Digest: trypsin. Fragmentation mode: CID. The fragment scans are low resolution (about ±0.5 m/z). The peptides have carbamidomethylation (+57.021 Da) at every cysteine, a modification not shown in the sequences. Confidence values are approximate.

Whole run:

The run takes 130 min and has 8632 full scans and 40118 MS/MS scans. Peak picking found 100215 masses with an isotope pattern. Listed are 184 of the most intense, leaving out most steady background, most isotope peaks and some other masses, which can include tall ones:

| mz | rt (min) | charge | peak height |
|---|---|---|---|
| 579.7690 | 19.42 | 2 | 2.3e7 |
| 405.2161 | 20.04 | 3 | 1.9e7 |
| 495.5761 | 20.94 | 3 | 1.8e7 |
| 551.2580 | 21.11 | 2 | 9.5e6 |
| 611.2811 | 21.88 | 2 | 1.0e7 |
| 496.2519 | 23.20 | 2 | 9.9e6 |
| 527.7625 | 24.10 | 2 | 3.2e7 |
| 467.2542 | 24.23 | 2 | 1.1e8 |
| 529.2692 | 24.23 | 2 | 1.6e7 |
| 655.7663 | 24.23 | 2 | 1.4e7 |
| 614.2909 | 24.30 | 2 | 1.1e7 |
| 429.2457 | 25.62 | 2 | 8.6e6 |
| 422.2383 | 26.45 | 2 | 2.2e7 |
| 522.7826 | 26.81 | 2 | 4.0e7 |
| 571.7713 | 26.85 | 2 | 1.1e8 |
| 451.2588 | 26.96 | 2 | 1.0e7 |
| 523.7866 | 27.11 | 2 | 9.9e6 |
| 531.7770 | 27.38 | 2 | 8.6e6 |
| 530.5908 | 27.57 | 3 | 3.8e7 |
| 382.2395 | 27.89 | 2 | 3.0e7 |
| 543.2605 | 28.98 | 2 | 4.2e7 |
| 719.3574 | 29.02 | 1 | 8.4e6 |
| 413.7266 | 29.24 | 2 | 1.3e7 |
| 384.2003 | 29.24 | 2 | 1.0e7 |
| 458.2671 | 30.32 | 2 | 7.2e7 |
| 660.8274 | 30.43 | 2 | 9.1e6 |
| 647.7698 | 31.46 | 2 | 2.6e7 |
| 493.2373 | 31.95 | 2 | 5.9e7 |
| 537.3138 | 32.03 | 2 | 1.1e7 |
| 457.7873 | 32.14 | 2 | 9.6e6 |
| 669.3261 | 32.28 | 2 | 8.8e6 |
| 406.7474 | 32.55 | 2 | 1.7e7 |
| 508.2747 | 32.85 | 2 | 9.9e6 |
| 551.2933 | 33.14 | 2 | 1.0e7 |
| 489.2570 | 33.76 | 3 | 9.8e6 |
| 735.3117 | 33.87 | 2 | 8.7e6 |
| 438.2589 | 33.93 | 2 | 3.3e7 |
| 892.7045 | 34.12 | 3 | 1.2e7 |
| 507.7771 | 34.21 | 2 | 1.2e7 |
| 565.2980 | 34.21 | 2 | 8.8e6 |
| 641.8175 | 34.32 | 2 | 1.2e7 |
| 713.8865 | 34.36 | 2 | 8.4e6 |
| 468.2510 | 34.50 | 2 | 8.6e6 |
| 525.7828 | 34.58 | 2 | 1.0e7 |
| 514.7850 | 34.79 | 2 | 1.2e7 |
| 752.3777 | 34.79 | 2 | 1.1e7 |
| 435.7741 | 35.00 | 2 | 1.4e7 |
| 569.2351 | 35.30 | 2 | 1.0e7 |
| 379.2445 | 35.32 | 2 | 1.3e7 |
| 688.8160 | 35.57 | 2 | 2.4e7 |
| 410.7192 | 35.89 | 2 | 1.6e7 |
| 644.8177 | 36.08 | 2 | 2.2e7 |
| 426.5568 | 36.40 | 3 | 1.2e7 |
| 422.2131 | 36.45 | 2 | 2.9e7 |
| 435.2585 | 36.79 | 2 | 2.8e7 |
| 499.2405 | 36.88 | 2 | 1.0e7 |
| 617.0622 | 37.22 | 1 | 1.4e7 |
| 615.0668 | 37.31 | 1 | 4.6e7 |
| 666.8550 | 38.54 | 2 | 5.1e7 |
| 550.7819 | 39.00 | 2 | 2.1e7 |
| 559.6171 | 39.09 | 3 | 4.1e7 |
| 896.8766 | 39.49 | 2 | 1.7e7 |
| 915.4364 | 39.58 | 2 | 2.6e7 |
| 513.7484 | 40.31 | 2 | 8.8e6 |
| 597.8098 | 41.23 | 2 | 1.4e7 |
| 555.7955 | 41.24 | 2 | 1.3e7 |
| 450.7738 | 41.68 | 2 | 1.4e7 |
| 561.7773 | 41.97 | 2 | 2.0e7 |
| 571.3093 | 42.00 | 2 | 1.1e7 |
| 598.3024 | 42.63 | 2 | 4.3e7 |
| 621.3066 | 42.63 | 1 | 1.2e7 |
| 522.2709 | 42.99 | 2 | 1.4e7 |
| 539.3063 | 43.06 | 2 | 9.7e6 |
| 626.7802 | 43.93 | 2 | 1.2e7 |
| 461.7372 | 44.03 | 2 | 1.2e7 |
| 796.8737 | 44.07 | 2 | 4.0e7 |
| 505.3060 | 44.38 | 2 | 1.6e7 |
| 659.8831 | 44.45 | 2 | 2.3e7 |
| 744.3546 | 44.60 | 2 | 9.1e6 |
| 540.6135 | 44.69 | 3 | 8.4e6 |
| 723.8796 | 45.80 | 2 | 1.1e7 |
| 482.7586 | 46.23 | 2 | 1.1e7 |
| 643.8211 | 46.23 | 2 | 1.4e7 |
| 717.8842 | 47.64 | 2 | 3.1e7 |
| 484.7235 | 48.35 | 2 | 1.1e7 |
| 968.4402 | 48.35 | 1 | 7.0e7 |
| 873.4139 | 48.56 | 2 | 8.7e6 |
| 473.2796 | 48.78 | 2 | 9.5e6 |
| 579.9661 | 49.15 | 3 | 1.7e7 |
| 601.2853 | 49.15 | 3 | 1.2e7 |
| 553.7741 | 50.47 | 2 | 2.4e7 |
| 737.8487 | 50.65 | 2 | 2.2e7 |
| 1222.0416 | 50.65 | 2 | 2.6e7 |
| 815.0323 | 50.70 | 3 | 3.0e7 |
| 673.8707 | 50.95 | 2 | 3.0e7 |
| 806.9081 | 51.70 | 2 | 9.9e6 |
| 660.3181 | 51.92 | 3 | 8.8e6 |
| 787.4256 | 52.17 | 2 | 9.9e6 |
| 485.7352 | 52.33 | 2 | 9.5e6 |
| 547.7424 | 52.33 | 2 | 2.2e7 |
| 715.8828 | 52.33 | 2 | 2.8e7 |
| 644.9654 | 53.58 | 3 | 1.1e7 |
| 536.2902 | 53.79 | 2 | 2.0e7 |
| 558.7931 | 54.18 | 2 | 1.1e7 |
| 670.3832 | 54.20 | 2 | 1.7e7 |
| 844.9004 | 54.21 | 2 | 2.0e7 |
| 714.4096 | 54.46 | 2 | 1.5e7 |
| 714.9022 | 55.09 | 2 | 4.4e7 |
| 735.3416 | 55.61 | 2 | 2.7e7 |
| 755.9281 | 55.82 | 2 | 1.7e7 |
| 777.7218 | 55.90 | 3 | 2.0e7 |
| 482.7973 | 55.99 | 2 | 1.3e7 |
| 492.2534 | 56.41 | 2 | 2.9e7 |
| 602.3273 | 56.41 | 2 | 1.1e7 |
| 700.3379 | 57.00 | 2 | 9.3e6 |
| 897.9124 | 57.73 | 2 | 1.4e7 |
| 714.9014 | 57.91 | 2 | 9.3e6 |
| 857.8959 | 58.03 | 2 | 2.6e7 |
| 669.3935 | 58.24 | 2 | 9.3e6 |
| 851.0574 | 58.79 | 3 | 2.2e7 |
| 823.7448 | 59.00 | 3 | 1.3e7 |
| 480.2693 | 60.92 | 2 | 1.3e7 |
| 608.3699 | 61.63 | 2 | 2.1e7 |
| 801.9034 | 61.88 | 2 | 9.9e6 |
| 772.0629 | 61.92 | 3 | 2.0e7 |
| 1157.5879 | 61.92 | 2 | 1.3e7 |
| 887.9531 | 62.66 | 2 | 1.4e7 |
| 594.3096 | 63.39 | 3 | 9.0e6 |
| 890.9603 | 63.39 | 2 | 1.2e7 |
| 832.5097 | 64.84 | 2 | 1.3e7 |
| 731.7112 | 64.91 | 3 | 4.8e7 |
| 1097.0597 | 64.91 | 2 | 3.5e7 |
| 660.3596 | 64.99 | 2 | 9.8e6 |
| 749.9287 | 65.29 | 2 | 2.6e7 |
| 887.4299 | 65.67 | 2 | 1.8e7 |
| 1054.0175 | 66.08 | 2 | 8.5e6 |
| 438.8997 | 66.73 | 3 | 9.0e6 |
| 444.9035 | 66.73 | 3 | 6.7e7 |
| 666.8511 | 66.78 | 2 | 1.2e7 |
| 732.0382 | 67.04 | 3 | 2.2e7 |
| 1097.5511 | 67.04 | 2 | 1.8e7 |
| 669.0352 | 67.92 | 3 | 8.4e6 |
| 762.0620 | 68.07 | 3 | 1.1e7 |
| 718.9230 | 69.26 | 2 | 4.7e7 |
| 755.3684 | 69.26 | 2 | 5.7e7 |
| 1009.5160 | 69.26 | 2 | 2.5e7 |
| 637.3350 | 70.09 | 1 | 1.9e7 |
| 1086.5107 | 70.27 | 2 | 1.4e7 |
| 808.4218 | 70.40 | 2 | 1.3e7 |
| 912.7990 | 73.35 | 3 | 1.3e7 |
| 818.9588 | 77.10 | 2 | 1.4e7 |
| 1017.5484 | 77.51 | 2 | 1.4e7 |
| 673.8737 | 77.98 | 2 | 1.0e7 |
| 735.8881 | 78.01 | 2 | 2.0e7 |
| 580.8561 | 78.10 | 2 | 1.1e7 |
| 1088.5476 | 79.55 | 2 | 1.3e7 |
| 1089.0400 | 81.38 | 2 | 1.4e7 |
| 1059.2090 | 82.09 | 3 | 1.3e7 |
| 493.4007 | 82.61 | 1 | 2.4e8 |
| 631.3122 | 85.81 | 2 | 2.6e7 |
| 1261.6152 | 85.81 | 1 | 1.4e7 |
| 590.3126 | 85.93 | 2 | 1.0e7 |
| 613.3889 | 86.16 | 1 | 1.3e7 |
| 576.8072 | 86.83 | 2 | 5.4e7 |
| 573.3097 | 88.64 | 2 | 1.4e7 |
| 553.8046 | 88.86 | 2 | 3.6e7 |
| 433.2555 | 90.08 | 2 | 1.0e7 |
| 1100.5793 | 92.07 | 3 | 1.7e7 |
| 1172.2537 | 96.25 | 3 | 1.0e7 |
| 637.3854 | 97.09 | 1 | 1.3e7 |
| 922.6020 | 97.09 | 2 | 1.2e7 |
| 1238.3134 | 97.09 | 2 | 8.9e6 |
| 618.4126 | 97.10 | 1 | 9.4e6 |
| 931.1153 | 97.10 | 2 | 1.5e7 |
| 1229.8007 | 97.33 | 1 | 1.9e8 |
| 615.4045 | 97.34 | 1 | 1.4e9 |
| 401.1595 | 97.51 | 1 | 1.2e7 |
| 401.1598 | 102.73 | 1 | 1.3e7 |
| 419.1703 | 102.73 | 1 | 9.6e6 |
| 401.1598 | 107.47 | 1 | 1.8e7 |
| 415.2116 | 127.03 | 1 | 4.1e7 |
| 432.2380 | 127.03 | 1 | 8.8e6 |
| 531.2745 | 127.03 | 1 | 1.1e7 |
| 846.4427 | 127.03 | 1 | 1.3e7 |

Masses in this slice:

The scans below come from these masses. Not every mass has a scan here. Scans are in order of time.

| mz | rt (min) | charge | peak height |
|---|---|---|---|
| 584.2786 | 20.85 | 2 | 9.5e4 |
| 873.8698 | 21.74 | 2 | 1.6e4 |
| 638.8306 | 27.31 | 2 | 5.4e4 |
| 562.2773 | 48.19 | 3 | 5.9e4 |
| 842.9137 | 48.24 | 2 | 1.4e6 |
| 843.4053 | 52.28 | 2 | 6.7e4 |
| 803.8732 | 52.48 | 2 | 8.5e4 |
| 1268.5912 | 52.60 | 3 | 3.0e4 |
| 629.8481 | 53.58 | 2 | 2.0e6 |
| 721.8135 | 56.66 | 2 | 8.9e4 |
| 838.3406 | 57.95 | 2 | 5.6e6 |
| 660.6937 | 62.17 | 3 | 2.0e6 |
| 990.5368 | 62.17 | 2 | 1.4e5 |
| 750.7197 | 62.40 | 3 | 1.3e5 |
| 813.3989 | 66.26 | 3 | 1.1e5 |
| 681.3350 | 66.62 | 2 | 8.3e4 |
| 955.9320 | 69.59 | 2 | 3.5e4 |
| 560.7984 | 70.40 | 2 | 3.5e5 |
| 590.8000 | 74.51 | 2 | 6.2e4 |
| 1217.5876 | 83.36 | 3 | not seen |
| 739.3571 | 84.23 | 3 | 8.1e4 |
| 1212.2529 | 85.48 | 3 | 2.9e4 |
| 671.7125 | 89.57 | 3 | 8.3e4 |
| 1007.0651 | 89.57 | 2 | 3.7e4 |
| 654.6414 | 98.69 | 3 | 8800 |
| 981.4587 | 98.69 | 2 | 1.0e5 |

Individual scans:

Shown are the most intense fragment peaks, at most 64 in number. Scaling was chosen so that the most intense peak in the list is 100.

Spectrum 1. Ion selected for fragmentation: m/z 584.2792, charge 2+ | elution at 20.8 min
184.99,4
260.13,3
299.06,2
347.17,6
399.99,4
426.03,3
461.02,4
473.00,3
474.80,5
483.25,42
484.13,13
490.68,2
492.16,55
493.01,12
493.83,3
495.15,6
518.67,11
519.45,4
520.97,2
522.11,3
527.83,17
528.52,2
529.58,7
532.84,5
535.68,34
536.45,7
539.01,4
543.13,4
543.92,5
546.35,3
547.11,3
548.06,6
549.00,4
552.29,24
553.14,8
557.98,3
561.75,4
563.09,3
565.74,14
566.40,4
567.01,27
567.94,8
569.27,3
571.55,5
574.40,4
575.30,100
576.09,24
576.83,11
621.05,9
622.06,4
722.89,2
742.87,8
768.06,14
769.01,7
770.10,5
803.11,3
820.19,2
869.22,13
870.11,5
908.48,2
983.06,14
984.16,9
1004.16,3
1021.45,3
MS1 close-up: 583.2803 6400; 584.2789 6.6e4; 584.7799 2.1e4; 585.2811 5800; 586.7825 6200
Likeliest peptide: LANTM[Oxidation]CNSLK
Confidence: 0.99
Other contenders: n/a
Ions assigned:
184.99: b2
260.13: y2
299.06: b3
347.17: y3
399.99: b4
461.02: y4
483.25: y8-H2O 2+
492.16: y8 2+
518.67: y9-H2O 2+
527.83: y9 2+
575.30: prec-H2O 2+
621.05: y5
622.06: y5 iso1
768.06: y6
769.01: y6 iso1
803.11: b7-H2O
869.22: y7
870.11: y7 iso1
983.06: y8
984.16: y8 iso1
1004.16: b9-NH3

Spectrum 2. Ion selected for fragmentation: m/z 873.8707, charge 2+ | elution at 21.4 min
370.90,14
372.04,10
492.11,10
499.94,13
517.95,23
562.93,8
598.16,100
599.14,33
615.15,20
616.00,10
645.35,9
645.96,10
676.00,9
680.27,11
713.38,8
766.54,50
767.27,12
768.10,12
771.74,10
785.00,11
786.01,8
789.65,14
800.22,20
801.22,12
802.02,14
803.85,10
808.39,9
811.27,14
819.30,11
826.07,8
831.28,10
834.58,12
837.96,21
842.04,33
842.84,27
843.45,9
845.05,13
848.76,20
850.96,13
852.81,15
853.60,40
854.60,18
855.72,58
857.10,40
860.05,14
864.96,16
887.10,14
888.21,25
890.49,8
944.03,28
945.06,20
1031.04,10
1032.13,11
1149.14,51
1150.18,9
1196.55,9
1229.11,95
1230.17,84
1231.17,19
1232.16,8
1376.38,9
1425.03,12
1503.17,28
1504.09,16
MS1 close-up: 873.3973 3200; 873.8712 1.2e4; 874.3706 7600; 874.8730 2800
Likeliest peptide: SGN[Deamidated]EEPTSGSSDPQEPK
Confidence: 0.85
Other contenders: n/a
Ions assigned:
370.90: b4-H2O
499.94: b5-H2O
517.95: b5
598.16: y5
599.14: y5 iso1
615.15: b6 or y12 2+
785.00: b8-H2O
800.22: y7
801.22: y7 iso1
842.04: b9-H2O
860.05: b9
864.96: prec-H2O 2+
887.10: y8
944.03: y9
945.06: y9 iso1
1031.04: y10
1149.14: b12
1150.18: b12 iso1
1229.11: y12
1230.17: y12 iso1
1503.17: b15
1504.09: b15 iso1

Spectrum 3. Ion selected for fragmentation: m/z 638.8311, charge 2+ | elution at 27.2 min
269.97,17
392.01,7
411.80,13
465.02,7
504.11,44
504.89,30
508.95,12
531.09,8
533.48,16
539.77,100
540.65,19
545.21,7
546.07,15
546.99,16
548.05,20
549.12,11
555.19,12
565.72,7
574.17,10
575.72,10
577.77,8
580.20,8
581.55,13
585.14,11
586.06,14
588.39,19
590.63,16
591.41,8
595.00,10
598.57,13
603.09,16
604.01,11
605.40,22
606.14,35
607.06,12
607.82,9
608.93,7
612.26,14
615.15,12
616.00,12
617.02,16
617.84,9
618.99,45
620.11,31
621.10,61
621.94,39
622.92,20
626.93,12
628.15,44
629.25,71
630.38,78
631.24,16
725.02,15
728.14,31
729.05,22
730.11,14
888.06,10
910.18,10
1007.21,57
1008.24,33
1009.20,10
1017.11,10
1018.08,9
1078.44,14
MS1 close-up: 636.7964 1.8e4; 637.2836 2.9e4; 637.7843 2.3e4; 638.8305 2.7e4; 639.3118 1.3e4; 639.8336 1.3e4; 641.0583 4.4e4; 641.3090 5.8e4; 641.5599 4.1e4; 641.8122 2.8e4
Likeliest peptide: TPAPGQAVYSASK
Confidence: 0.99
Other contenders: n/a
Ions assigned:
269.97: b3
392.01: y4
504.11: y10 2+
539.77: y11 2+
555.19: y5
725.02: y7
910.18: y9
1007.21: y10
1008.24: y10 iso1
1078.44: y11

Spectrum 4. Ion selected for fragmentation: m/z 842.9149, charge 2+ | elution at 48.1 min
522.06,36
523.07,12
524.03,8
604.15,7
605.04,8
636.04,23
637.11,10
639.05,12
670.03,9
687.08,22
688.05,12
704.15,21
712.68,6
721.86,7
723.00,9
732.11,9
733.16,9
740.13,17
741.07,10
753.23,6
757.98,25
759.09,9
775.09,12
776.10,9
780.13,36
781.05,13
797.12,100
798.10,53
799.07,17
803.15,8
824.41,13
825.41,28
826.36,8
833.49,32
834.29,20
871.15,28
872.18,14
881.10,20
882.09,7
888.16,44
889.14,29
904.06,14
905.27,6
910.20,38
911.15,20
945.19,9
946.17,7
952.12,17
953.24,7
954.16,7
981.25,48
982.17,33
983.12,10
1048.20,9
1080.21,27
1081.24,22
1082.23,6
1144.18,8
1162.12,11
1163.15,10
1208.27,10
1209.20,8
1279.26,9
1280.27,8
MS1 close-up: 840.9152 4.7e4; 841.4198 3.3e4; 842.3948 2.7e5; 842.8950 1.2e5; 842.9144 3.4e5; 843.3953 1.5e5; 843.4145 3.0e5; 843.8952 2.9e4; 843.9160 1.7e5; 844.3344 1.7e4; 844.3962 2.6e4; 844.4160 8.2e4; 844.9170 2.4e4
Likeliest peptide: GNAYAQVAIGTDDVYK
Confidence: 0.99
Other contenders: n/a
Ions assigned:
524.03: y4
605.04: b6
639.05: y5
687.08: b7-NH3
688.05: b7-NH3 iso1
704.15: b7
712.68: y13-H2O 2+
721.86: y13 2+
740.13: y6
741.07: y6 iso1
775.09: b8
780.13: y7-NH3
781.05: y7-NH3 iso1
797.12: y7
798.10: y7 iso1
833.49: prec-H2O 2+
871.15: b9-NH3
872.18: b9-NH3 iso1
888.16: b9
889.14: b9 iso1
910.20: y8
911.15: y8 iso1
945.19: b10
946.17: b10 iso1
981.25: y9
982.17: y9 iso1
1080.21: y10
1081.24: y10 iso1
1144.18: b12-NH3
1208.27: y11
1209.20: y11 iso1

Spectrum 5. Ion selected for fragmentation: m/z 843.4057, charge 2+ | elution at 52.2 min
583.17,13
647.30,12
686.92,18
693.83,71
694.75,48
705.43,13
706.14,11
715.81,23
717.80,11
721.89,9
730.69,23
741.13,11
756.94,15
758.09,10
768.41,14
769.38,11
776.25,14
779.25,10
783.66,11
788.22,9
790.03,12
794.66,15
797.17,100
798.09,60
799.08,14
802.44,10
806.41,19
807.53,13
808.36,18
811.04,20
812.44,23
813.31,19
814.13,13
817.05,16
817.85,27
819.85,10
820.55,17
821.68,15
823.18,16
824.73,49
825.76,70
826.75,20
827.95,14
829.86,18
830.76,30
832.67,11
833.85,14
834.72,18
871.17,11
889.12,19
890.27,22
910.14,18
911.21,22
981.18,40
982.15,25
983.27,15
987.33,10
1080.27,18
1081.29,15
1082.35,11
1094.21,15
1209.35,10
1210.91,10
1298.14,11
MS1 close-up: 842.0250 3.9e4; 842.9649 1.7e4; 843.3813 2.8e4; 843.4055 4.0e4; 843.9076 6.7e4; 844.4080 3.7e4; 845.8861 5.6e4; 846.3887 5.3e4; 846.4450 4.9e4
Likeliest peptide: GN[Deamidated]AYAQVAIGTDDVYK
Confidence: 0.45
Other contenders: GNAYAQ[Deamidated]VAIGTDDVYK 0.15
Ions assigned, assuming the first:
686.92: b7-H2O
776.25: b8
797.17: y7
798.09: y7 iso1
871.17: b9-H2O
889.12: b9
910.14: y8
981.18: y9
982.15: y9 iso1
1080.27: y10
1081.29: y10 iso1

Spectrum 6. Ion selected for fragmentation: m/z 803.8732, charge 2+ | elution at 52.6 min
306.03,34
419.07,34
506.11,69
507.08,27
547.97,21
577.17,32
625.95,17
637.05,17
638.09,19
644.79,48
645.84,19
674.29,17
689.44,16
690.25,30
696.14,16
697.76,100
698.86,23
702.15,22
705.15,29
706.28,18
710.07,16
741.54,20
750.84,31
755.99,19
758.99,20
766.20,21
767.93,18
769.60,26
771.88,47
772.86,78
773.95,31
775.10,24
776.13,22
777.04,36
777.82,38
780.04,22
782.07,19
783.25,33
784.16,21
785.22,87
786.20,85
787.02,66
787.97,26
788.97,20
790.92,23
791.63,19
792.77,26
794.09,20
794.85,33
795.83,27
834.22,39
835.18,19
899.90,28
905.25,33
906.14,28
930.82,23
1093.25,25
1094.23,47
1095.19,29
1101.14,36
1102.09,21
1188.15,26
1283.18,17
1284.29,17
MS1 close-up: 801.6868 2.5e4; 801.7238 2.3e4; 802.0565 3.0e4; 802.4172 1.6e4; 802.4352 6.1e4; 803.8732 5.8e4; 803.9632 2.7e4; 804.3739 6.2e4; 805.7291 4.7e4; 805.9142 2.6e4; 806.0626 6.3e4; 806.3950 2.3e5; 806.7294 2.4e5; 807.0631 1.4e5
Likeliest peptide: DLSADEAAEQASIMR
Confidence: 0.99
Other contenders: n/a
Ions assigned:
306.03: y2
419.07: y3
506.11: y4
507.08: y4 iso1
577.17: y5
702.15: b7
705.15: y6
794.85: prec-H2O 2+
834.22: y7
835.18: y7 iso1
905.25: y8

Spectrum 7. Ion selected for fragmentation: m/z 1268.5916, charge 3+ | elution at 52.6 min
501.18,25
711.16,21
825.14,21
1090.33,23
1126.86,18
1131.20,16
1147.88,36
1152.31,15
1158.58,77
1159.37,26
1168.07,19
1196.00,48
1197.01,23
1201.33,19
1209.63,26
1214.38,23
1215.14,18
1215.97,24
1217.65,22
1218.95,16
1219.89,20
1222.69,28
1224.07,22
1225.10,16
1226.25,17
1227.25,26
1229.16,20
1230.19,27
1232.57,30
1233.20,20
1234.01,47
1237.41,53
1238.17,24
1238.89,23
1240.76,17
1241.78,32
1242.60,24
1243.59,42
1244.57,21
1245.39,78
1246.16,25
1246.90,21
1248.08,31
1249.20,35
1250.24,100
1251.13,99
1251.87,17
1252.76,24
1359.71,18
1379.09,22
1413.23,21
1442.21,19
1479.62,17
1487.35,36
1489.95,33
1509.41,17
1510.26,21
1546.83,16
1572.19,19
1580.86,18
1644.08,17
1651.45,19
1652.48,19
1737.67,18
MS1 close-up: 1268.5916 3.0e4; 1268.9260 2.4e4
Likeliest peptide: TDLPSESVQQEEVHGNDGVSANPDETEINPLPEQK with an M+1 precursor
Confidence: 0.90
Other contenders: n/a
Ions assigned:
501.18: y4
711.16: y6
1147.88: b22 2+
1158.58: y32 3+
1196.00: b23 2+
1214.38: b11
1359.71: y25 2+ or b26-H2O 2+
1487.35: y27 2+
1489.95: b28 2+
1546.83: b29 2+
1580.86: y29 2+
1737.67: y32 2+

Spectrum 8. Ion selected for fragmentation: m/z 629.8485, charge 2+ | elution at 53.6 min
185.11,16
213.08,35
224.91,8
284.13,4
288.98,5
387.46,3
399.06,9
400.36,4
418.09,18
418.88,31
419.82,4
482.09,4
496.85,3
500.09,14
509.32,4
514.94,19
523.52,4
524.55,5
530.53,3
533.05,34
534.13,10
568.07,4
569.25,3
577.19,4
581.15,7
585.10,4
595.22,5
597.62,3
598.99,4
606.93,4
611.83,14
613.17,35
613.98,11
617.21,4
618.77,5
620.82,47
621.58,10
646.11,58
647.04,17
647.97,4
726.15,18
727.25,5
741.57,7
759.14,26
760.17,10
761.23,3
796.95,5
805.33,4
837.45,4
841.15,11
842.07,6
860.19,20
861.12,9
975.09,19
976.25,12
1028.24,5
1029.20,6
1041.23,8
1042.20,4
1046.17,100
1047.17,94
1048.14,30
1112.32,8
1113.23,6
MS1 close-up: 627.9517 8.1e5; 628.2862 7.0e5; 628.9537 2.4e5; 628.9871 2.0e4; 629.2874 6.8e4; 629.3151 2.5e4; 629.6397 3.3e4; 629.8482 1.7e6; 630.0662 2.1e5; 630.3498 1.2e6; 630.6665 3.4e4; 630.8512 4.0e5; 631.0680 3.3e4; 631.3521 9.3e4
Likeliest peptide: LVADTLLDEAAK
Confidence: 0.99
Other contenders: n/a
Ions assigned:
185.11: a2
213.08: b2
284.13: b3
288.98: y3
399.06: b4
418.09: y4
482.09: b5-H2O
500.09: b5
523.52: y10 2+
533.05: y5
534.13: y5 iso1
585.10: a6
595.22: b6-H2O
613.17: b6
613.98: b6 iso1
620.82: prec-H2O 2+
646.11: y6
647.04: y6 iso1
726.15: b7
727.25: b7 iso1
759.14: y7
760.17: y7 iso1
841.15: b8
842.07: b8 iso1
860.19: y8
861.12: y8 iso1
975.09: y9
976.25: y9 iso1
1028.24: y10-H2O
1029.20: y10-NH3
1041.23: b10
1042.20: b10 iso1
1046.17: y10
1112.32: b11
1113.23: b11 iso1

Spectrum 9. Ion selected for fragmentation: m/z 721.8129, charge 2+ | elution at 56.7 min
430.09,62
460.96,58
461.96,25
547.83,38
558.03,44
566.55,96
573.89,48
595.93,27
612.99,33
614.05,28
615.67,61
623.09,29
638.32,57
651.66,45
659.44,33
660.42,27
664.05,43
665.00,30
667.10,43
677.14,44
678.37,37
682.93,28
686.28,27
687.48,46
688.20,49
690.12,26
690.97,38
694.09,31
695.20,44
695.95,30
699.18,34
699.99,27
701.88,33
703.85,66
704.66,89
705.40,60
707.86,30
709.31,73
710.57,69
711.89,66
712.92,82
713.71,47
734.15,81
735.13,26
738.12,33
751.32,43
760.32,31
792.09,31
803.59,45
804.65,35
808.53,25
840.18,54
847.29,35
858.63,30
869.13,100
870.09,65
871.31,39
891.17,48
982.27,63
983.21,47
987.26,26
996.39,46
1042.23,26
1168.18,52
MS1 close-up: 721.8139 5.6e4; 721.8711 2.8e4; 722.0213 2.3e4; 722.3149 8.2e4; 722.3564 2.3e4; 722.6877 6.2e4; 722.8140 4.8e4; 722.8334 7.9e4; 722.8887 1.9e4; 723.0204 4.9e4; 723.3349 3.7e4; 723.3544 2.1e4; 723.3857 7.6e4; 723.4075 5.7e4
Likeliest peptide: NCWIMADGFSGGK
Confidence: 0.98
Other contenders: n/a
Ions assigned:
460.96: b3
461.96: b3 iso1
573.89: b4
667.10: y7
712.92: prec-H2O 2+
738.12: y8
869.13: y9
870.09: y9 iso1
891.17: b7
982.27: y10
983.21: y10 iso1
1168.18: y11

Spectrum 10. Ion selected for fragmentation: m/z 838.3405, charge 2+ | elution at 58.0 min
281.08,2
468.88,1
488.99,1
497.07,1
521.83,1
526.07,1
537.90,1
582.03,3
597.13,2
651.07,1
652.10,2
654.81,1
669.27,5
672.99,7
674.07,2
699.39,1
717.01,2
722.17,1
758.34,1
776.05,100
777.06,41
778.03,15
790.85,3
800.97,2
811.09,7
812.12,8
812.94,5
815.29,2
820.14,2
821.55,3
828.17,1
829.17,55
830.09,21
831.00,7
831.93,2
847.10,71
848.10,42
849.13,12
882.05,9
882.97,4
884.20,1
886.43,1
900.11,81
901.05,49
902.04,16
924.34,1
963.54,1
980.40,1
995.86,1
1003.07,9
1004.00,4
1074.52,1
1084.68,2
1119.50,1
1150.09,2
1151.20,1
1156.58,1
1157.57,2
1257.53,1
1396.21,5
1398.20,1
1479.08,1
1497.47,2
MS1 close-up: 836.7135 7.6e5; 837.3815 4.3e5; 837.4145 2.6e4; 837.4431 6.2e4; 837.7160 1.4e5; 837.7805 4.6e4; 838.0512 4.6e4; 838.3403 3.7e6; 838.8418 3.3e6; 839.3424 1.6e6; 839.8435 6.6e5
Likeliest peptide: YCSDFGVAPGDNLTC
Confidence: 0.90
Other contenders: n/a
Ions assigned:
672.99: b5
674.07: b5 iso1
776.05: y7
777.06: y7 iso1
811.09: b7-H2O
812.12: b7-NH3
812.94: b7-NH3 iso1
847.10: y8
848.10: y8 iso1
882.05: b8-H2O
882.97: b8-H2O iso1
900.11: b8
901.05: b8 iso1
1003.07: y10
1004.00: y10 iso1
1396.21: b13
1497.47: b14

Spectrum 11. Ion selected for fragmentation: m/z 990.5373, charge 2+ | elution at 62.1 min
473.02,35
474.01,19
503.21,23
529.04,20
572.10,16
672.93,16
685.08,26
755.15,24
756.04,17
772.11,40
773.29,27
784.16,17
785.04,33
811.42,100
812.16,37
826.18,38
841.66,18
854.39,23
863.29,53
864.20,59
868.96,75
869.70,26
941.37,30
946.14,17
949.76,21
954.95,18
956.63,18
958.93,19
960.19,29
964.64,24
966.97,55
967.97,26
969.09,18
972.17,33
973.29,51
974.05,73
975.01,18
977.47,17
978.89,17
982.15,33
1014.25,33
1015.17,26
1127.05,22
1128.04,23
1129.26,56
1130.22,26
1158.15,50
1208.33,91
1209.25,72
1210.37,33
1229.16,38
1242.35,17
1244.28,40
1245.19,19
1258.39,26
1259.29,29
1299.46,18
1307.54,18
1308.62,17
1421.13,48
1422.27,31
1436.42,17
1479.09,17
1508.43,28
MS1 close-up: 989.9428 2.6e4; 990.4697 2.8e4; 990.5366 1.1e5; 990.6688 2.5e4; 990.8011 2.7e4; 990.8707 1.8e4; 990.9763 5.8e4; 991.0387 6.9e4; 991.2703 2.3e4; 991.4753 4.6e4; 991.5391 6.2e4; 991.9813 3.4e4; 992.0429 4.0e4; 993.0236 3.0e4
Likeliest peptide: NEN[Deamidated]GKEVPLTLVLVGPDGK
Confidence: 0.95
Other contenders: n/a
Ions assigned:
473.02: y5
572.10: y6
672.93: b6
685.08: y7
755.15: b7-NH3
772.11: b7
784.16: y8
811.42: y16 2+
868.96: y17 2+ or b8
982.15: b9
1208.33: y12
1209.25: y12 iso1
1307.54: y13
1308.62: y13 iso1
1436.42: y14

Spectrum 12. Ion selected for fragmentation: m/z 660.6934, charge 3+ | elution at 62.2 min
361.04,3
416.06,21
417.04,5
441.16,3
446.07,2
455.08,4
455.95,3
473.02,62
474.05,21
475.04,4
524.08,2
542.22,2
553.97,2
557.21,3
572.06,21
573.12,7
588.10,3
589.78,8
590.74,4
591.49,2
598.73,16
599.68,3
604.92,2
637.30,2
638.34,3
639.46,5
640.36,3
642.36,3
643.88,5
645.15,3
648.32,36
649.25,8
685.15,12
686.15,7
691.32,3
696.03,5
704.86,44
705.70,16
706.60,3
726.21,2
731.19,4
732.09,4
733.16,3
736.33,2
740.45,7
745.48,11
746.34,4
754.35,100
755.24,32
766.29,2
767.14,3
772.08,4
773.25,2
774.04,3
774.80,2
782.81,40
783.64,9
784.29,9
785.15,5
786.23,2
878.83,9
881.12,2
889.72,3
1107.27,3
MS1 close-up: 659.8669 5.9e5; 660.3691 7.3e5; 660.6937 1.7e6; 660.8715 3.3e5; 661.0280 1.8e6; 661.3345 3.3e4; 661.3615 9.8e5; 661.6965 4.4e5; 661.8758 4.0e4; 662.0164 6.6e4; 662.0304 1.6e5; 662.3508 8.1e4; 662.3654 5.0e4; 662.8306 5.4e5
Likeliest peptide: NEN[Deamidated]GKEVPLTLVLVGPDGK
Confidence: 0.50
Other contenders: N[Deamidated]ENGKEVPLTLVLVGPDGK 0.15
Ions assigned, assuming the first:
416.06: y4 or b4
455.08: y5-H2O
473.02: y5
474.05: y5 iso1
542.22: b10 2+
572.06: y6
573.12: y6 iso1
589.78: b11-H2O 2+
598.73: b11 2+
604.92: y12 2+
648.32: b12 2+
685.15: y7
686.15: y7 iso1
704.86: b13 2+
745.48: b14-H2O 2+
754.35: b14 2+
766.29: y8-H2O
772.08: b7
773.25: b7 iso1
782.81: y15 2+ or b15 2+
784.29: y8
785.15: y8 iso1

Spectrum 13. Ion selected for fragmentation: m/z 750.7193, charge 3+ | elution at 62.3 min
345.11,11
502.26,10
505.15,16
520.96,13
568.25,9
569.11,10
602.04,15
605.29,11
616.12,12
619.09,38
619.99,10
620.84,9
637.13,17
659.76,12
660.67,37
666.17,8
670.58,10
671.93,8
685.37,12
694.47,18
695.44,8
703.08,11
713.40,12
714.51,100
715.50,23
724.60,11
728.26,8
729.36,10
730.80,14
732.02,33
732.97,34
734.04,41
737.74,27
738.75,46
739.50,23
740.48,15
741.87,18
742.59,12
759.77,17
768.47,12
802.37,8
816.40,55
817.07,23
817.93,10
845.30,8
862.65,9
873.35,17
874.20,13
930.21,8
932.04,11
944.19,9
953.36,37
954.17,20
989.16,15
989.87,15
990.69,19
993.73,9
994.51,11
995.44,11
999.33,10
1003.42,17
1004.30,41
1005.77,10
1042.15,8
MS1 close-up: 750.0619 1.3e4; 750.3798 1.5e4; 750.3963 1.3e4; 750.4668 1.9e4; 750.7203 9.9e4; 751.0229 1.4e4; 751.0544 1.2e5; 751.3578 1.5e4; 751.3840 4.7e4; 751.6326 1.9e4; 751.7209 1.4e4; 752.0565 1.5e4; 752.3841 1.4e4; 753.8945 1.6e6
Likeliest peptide: RIFVEELGASESSLLNCTPK
Confidence: 0.99
Other contenders: n/a
Ions assigned:
345.11: y3
505.15: y4
616.12: b11 2+
619.09: y5
619.99: y5 iso1
659.76: b12 2+
732.02: y6
738.75: y14 2+
759.77: b14 2+
816.40: b15 2+
845.30: y7
873.35: b16 2+
953.36: b17 2+
1004.30: b18 2+

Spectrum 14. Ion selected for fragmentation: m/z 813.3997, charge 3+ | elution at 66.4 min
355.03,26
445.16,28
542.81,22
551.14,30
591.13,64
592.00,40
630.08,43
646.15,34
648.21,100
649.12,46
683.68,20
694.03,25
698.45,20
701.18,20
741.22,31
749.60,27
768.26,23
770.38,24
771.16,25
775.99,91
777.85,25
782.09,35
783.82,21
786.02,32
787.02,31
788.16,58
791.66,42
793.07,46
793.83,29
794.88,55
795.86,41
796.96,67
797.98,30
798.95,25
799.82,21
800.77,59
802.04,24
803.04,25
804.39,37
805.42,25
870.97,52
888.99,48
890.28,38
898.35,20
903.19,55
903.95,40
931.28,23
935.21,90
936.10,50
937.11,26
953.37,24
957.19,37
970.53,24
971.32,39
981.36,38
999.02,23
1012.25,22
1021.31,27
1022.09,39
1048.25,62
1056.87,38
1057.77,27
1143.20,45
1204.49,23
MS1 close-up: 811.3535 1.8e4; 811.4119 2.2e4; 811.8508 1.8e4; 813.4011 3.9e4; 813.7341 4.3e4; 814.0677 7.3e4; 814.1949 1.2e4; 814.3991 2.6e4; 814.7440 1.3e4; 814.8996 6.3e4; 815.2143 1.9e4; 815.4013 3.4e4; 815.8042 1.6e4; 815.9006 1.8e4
Likeliest peptide: [Acetyl]-ALVATAEVCDANPHMIQTGELR
Confidence: 0.99
Other contenders: n/a
Ions assigned:
542.81: y9 2+
648.21: y11 2+
683.68: y12 2+
698.45: b7
741.22: y13 2+
775.99: y21 3+
803.04: b15-H2O 2+
870.97: y15 2+
971.32: y17 2+
1021.31: y18 2+
1056.87: y19 2+

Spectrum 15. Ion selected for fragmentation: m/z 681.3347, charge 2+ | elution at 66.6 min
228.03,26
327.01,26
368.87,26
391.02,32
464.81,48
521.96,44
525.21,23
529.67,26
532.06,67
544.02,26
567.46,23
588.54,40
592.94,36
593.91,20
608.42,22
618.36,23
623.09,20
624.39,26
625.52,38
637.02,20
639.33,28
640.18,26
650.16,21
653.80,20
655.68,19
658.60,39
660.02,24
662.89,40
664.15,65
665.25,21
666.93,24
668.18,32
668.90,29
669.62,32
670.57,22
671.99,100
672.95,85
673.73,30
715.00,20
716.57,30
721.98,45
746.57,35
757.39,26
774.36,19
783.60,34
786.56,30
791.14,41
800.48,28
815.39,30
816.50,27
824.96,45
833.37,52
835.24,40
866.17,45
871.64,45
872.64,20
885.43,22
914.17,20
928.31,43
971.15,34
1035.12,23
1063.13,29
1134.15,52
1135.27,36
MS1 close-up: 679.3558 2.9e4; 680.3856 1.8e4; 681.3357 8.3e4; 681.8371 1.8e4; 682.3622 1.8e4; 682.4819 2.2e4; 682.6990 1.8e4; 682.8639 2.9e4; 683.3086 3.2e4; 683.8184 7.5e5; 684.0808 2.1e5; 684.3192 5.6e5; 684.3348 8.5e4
Likeliest peptide: NIVEALEAMDEK
Confidence: 0.99
Other contenders: n/a
Ions assigned:
228.03: b2
327.01: b3
391.02: y3
521.96: y4
567.46: y10 2+
592.94: y5
623.09: b6-NH3
624.39: y11 2+
671.99: prec-H2O 2+
721.98: y6
835.24: y7
971.15: b9
1035.12: y9
1134.15: y10
1135.27: y10 iso1

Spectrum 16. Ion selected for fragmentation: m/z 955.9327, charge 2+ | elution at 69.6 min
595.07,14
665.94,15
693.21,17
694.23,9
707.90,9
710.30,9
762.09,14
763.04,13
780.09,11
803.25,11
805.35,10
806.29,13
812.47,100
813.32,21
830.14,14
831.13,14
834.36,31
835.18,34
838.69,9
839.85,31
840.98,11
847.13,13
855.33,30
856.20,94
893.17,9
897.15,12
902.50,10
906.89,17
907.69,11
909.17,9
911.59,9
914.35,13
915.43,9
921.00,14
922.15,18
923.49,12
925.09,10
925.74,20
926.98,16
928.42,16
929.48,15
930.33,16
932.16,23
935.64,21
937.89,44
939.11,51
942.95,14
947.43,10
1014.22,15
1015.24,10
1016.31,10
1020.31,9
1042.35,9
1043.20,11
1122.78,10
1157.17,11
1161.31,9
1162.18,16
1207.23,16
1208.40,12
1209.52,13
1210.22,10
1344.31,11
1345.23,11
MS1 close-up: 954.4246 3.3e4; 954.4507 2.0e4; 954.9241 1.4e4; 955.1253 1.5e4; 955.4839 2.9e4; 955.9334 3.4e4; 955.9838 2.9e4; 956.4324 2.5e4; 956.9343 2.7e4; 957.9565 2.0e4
Likeliest peptide: TVSPSDYFSFNAGFTDR
Confidence: 0.99
Other contenders: n/a
Ions assigned:
595.07: y5
665.94: y6
762.09: y7-H2O
780.09: y7
812.47: y14 2+
856.20: y15 2+
897.15: b8
1014.22: y9
1015.24: y9 iso1
1161.31: y10

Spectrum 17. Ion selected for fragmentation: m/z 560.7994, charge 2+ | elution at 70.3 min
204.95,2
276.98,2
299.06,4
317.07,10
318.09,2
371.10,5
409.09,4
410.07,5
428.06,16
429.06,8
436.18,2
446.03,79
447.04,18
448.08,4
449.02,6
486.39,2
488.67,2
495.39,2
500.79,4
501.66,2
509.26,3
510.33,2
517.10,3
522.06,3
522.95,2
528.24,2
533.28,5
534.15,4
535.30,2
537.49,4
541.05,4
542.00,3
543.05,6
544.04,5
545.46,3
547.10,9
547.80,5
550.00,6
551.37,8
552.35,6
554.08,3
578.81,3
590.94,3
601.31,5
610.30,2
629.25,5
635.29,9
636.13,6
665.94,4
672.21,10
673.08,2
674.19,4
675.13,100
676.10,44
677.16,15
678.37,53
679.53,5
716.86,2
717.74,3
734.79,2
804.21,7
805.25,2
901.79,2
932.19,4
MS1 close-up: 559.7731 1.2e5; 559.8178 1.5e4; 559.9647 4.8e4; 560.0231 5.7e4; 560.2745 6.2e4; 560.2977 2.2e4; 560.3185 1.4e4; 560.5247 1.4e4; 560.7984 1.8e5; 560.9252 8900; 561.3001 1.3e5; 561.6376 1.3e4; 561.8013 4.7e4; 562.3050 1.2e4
Likeliest peptide: no confident match

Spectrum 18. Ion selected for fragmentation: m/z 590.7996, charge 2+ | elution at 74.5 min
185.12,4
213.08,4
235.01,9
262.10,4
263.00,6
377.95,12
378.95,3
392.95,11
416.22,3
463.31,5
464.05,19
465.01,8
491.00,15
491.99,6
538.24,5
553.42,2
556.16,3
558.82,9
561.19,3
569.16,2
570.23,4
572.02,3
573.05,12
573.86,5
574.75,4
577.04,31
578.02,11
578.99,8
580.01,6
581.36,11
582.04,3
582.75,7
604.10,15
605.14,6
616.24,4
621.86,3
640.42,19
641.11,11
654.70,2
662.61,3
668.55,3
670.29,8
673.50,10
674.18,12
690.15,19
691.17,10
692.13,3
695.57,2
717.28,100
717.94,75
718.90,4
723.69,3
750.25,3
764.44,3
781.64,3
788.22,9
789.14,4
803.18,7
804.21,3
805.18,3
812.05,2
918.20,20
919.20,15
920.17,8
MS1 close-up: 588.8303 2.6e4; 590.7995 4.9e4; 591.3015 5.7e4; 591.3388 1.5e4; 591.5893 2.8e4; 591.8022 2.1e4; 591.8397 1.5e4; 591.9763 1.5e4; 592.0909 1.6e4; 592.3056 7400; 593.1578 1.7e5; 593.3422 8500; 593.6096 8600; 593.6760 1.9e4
Likeliest peptide: DFDLILAMDK
Confidence: 0.99
Other contenders: n/a
Ions assigned:
235.01: a2
263.00: b2
377.95: b3
378.95: b3 iso1
392.95: y3
464.05: y4
465.01: y4 iso1
491.00: b4
491.99: b4 iso1
577.04: y5
578.02: y5 iso1
604.10: b5
605.14: b5 iso1
690.15: y6
691.17: y6 iso1
717.28: b6
788.22: b7
789.14: b7 iso1
803.18: y7
804.21: y7 iso1
918.20: y8

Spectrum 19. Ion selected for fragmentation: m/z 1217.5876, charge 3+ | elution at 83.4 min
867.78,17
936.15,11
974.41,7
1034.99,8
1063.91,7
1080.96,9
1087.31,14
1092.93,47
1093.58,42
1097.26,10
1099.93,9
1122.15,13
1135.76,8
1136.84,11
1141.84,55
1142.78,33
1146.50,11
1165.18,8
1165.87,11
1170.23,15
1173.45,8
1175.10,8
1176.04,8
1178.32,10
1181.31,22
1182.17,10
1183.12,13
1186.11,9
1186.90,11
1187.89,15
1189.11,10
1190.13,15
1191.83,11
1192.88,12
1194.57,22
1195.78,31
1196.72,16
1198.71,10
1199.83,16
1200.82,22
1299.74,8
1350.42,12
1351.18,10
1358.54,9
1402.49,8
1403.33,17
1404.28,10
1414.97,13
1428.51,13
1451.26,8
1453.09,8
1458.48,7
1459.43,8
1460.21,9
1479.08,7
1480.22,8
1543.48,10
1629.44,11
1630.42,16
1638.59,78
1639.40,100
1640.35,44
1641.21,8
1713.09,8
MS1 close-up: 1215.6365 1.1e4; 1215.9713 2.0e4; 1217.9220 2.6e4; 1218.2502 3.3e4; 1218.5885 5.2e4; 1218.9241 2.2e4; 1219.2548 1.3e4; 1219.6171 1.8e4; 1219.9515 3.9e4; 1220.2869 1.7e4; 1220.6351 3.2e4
Likeliest peptide: GVAFPTCISVNNVVSHFSPLASDESVLEEGDM[Oxidation]VK
Confidence: 0.99
Other contenders: n/a
Ions assigned:
1063.91: b20 2+
1092.93: y30 3+
1097.26: y20 2+
1099.93: b21 2+
1141.84: y31 3+
1146.50: b11 or y21 2+
1165.87: y32 3+
1195.78: y22 2+
1200.82: b23 2+
1299.74: b25-H2O 2+
1358.54: b26 2+
1403.33: y26 2+
1414.97: b27 2+
1479.08: b28 2+
1638.59: y30 2+

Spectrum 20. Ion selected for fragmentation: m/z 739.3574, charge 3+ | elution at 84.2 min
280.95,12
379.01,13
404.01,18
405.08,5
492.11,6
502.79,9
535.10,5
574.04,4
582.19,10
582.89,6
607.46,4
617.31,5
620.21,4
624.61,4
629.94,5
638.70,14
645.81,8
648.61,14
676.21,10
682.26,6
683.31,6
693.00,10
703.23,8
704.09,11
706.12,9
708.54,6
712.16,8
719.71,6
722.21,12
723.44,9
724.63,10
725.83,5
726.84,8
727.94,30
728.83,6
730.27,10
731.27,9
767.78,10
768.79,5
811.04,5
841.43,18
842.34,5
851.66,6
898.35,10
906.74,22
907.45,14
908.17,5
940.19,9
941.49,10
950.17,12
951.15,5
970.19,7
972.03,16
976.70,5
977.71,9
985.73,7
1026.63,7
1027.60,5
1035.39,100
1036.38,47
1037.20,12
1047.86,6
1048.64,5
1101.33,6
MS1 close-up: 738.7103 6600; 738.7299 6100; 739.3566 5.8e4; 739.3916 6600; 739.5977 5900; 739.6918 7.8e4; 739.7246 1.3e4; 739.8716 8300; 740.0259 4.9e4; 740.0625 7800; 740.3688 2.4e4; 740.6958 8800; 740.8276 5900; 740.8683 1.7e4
Likeliest peptide: RATGQEYDELLEEFMSAVK
Confidence: 0.99
Other contenders: n/a
Ions assigned:
404.01: b7 2+ or y4
582.19: b10 2+
638.70: b11 2+
648.61: y11 2+
682.26: y6
706.12: y12 2+
767.78: b13 2+
841.43: b14 2+
941.49: b16-H2O 2+
1035.39: b18 2+

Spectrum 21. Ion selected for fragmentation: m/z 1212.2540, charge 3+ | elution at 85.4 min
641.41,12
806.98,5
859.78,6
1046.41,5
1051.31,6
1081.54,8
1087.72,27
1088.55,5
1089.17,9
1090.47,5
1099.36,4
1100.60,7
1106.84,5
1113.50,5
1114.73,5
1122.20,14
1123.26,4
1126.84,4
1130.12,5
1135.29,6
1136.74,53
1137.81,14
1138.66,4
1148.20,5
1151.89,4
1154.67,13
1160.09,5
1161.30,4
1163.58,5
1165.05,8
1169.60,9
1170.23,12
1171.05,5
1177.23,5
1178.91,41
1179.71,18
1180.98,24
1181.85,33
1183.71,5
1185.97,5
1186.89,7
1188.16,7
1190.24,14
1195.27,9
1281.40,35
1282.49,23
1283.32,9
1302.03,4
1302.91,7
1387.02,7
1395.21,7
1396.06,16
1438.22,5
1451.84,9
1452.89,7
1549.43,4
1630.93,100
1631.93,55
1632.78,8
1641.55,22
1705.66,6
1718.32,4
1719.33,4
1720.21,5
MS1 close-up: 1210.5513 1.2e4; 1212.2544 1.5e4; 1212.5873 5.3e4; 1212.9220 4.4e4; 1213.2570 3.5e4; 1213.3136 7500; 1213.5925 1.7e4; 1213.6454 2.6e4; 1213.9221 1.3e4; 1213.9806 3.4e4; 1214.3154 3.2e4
Against scan 19, the neutral mass is about 16.00 Da lighter. Shifted by that mass, divided by the ion's charge: scan 19's y20 2+ to 1089.17, y22 2+ to 1188.16, y26 2+ to 1395.21, y30 2+ to 1630.93, y30 3+ to 1087.72.
Likeliest peptide: GVAFPTCISVNNVVSHFSPLASDESVLEEGDMVK
Confidence: 0.90
Other contenders: n/a
Ions assigned:
1087.72: y30 3+
1089.17: y20 2+
1136.74: y31 3+
1188.16: y22 2+
1302.03: y24 2+
1395.21: y26 2+
1451.84: y27 2+
1630.93: y30 2+

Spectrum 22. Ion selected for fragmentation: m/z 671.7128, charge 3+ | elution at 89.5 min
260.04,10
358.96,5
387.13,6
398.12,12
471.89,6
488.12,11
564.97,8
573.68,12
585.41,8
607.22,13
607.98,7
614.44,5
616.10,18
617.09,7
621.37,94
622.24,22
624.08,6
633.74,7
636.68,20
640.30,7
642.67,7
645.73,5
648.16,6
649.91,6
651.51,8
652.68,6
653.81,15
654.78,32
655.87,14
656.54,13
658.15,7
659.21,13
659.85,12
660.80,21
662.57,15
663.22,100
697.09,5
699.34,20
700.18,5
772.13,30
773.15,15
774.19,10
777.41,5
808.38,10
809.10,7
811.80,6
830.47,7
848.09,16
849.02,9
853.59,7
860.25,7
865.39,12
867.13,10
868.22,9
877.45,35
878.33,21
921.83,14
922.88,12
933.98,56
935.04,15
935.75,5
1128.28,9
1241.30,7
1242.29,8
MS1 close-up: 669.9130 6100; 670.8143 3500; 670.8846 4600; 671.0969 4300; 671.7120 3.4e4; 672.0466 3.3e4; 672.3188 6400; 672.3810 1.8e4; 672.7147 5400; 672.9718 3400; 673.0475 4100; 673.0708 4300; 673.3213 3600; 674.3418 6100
Likeliest peptide: AVLNPMAAVFGGIVGQEVIK
Confidence: 0.99
Other contenders: n/a
Ions assigned:
260.04: y2
398.12: b4
471.89: y9 2+
488.12: y4
564.97: b12 2+ or y11-H2O 2+
573.68: y11 2+
614.44: y12-H2O 2+
621.37: b13 2+
649.91: y13-H2O 2+
659.21: y13 2+
699.34: b15 2+
772.13: y7
773.15: y7 iso1
808.38: y16 2+
865.39: y17 2+
877.45: b18 2+
921.83: y18 2+
933.98: b19 2+

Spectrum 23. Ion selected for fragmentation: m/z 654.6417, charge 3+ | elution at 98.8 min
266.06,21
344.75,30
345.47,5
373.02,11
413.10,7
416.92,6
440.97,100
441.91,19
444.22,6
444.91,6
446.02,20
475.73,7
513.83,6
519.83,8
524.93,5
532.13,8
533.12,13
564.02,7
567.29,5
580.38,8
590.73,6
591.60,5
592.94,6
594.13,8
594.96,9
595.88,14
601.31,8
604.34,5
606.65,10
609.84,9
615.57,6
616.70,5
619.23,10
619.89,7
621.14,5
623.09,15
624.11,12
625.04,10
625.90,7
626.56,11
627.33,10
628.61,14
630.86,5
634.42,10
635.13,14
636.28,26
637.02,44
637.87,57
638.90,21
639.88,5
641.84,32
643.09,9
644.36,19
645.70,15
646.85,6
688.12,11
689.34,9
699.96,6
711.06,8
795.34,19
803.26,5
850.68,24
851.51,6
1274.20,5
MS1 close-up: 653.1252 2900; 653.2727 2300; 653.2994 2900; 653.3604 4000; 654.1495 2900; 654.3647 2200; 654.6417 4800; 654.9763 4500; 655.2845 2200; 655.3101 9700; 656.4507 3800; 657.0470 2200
Likeliest peptide: DFPGFFSDVFDPFAPTR
Confidence: 0.90
Other contenders: n/a
Ions assigned:
344.75: y6 2+
373.02: y3
444.22: y4
475.73: y8 2+
580.38: b10 2+
626.56: y11 2+
637.87: b11 2+
699.96: y12 2+
795.34: b14 2+
803.26: y7
850.68: y15 2+

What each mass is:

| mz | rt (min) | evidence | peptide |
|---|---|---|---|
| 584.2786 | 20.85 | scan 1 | LANTM[Oxidation]CNSLK |
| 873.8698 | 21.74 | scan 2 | SGN[Deamidated]EEPTSGSSDPQEPK |
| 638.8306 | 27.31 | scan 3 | TPAPGQAVYSASK |
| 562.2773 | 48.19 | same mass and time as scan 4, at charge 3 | GNAYAQVAIGTDDVYK |
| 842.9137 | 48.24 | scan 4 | GNAYAQVAIGTDDVYK |
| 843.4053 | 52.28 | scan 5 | GN[Deamidated]AYAQVAIGTDDVYK (only a guess) |
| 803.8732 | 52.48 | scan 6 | DLSADEAAEQASIMR |
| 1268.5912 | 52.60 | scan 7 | TDLPSESVQQEEVHGNDGVSANPDETEINPLPEQK with an M+1 precursor |
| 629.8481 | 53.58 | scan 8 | LVADTLLDEAAK |
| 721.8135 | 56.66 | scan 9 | NCWIMADGFSGGK |
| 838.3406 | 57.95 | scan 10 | YCSDFGVAPGDNLTC |
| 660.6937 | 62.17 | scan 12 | NEN[Deamidated]GKEVPLTLVLVGPDGK (only a guess) |
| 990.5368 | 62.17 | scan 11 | NEN[Deamidated]GKEVPLTLVLVGPDGK |
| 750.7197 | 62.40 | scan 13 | RIFVEELGASESSLLNCTPK |
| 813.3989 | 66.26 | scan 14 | [Acetyl]-ALVATAEVCDANPHMIQTGELR |
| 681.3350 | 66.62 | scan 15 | NIVEALEAMDEK |
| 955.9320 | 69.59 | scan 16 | TVSPSDYFSFNAGFTDR |
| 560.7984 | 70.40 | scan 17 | unlabelled |
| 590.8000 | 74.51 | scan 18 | DFDLILAMDK |
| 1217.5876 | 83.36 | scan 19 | GVAFPTCISVNNVVSHFSPLASDESVLEEGDM[Oxidation]VK |
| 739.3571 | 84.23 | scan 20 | RATGQEYDELLEEFMSAVK |
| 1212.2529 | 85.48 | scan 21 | GVAFPTCISVNNVVSHFSPLASDESVLEEGDMVK |
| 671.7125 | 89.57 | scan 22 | AVLNPMAAVFGGIVGQEVIK |
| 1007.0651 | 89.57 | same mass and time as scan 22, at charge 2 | AVLNPMAAVFGGIVGQEVIK |
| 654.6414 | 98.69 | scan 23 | DFPGFFSDVFDPFAPTR |
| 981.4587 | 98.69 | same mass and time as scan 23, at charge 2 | DFPGFFSDVFDPFAPTR |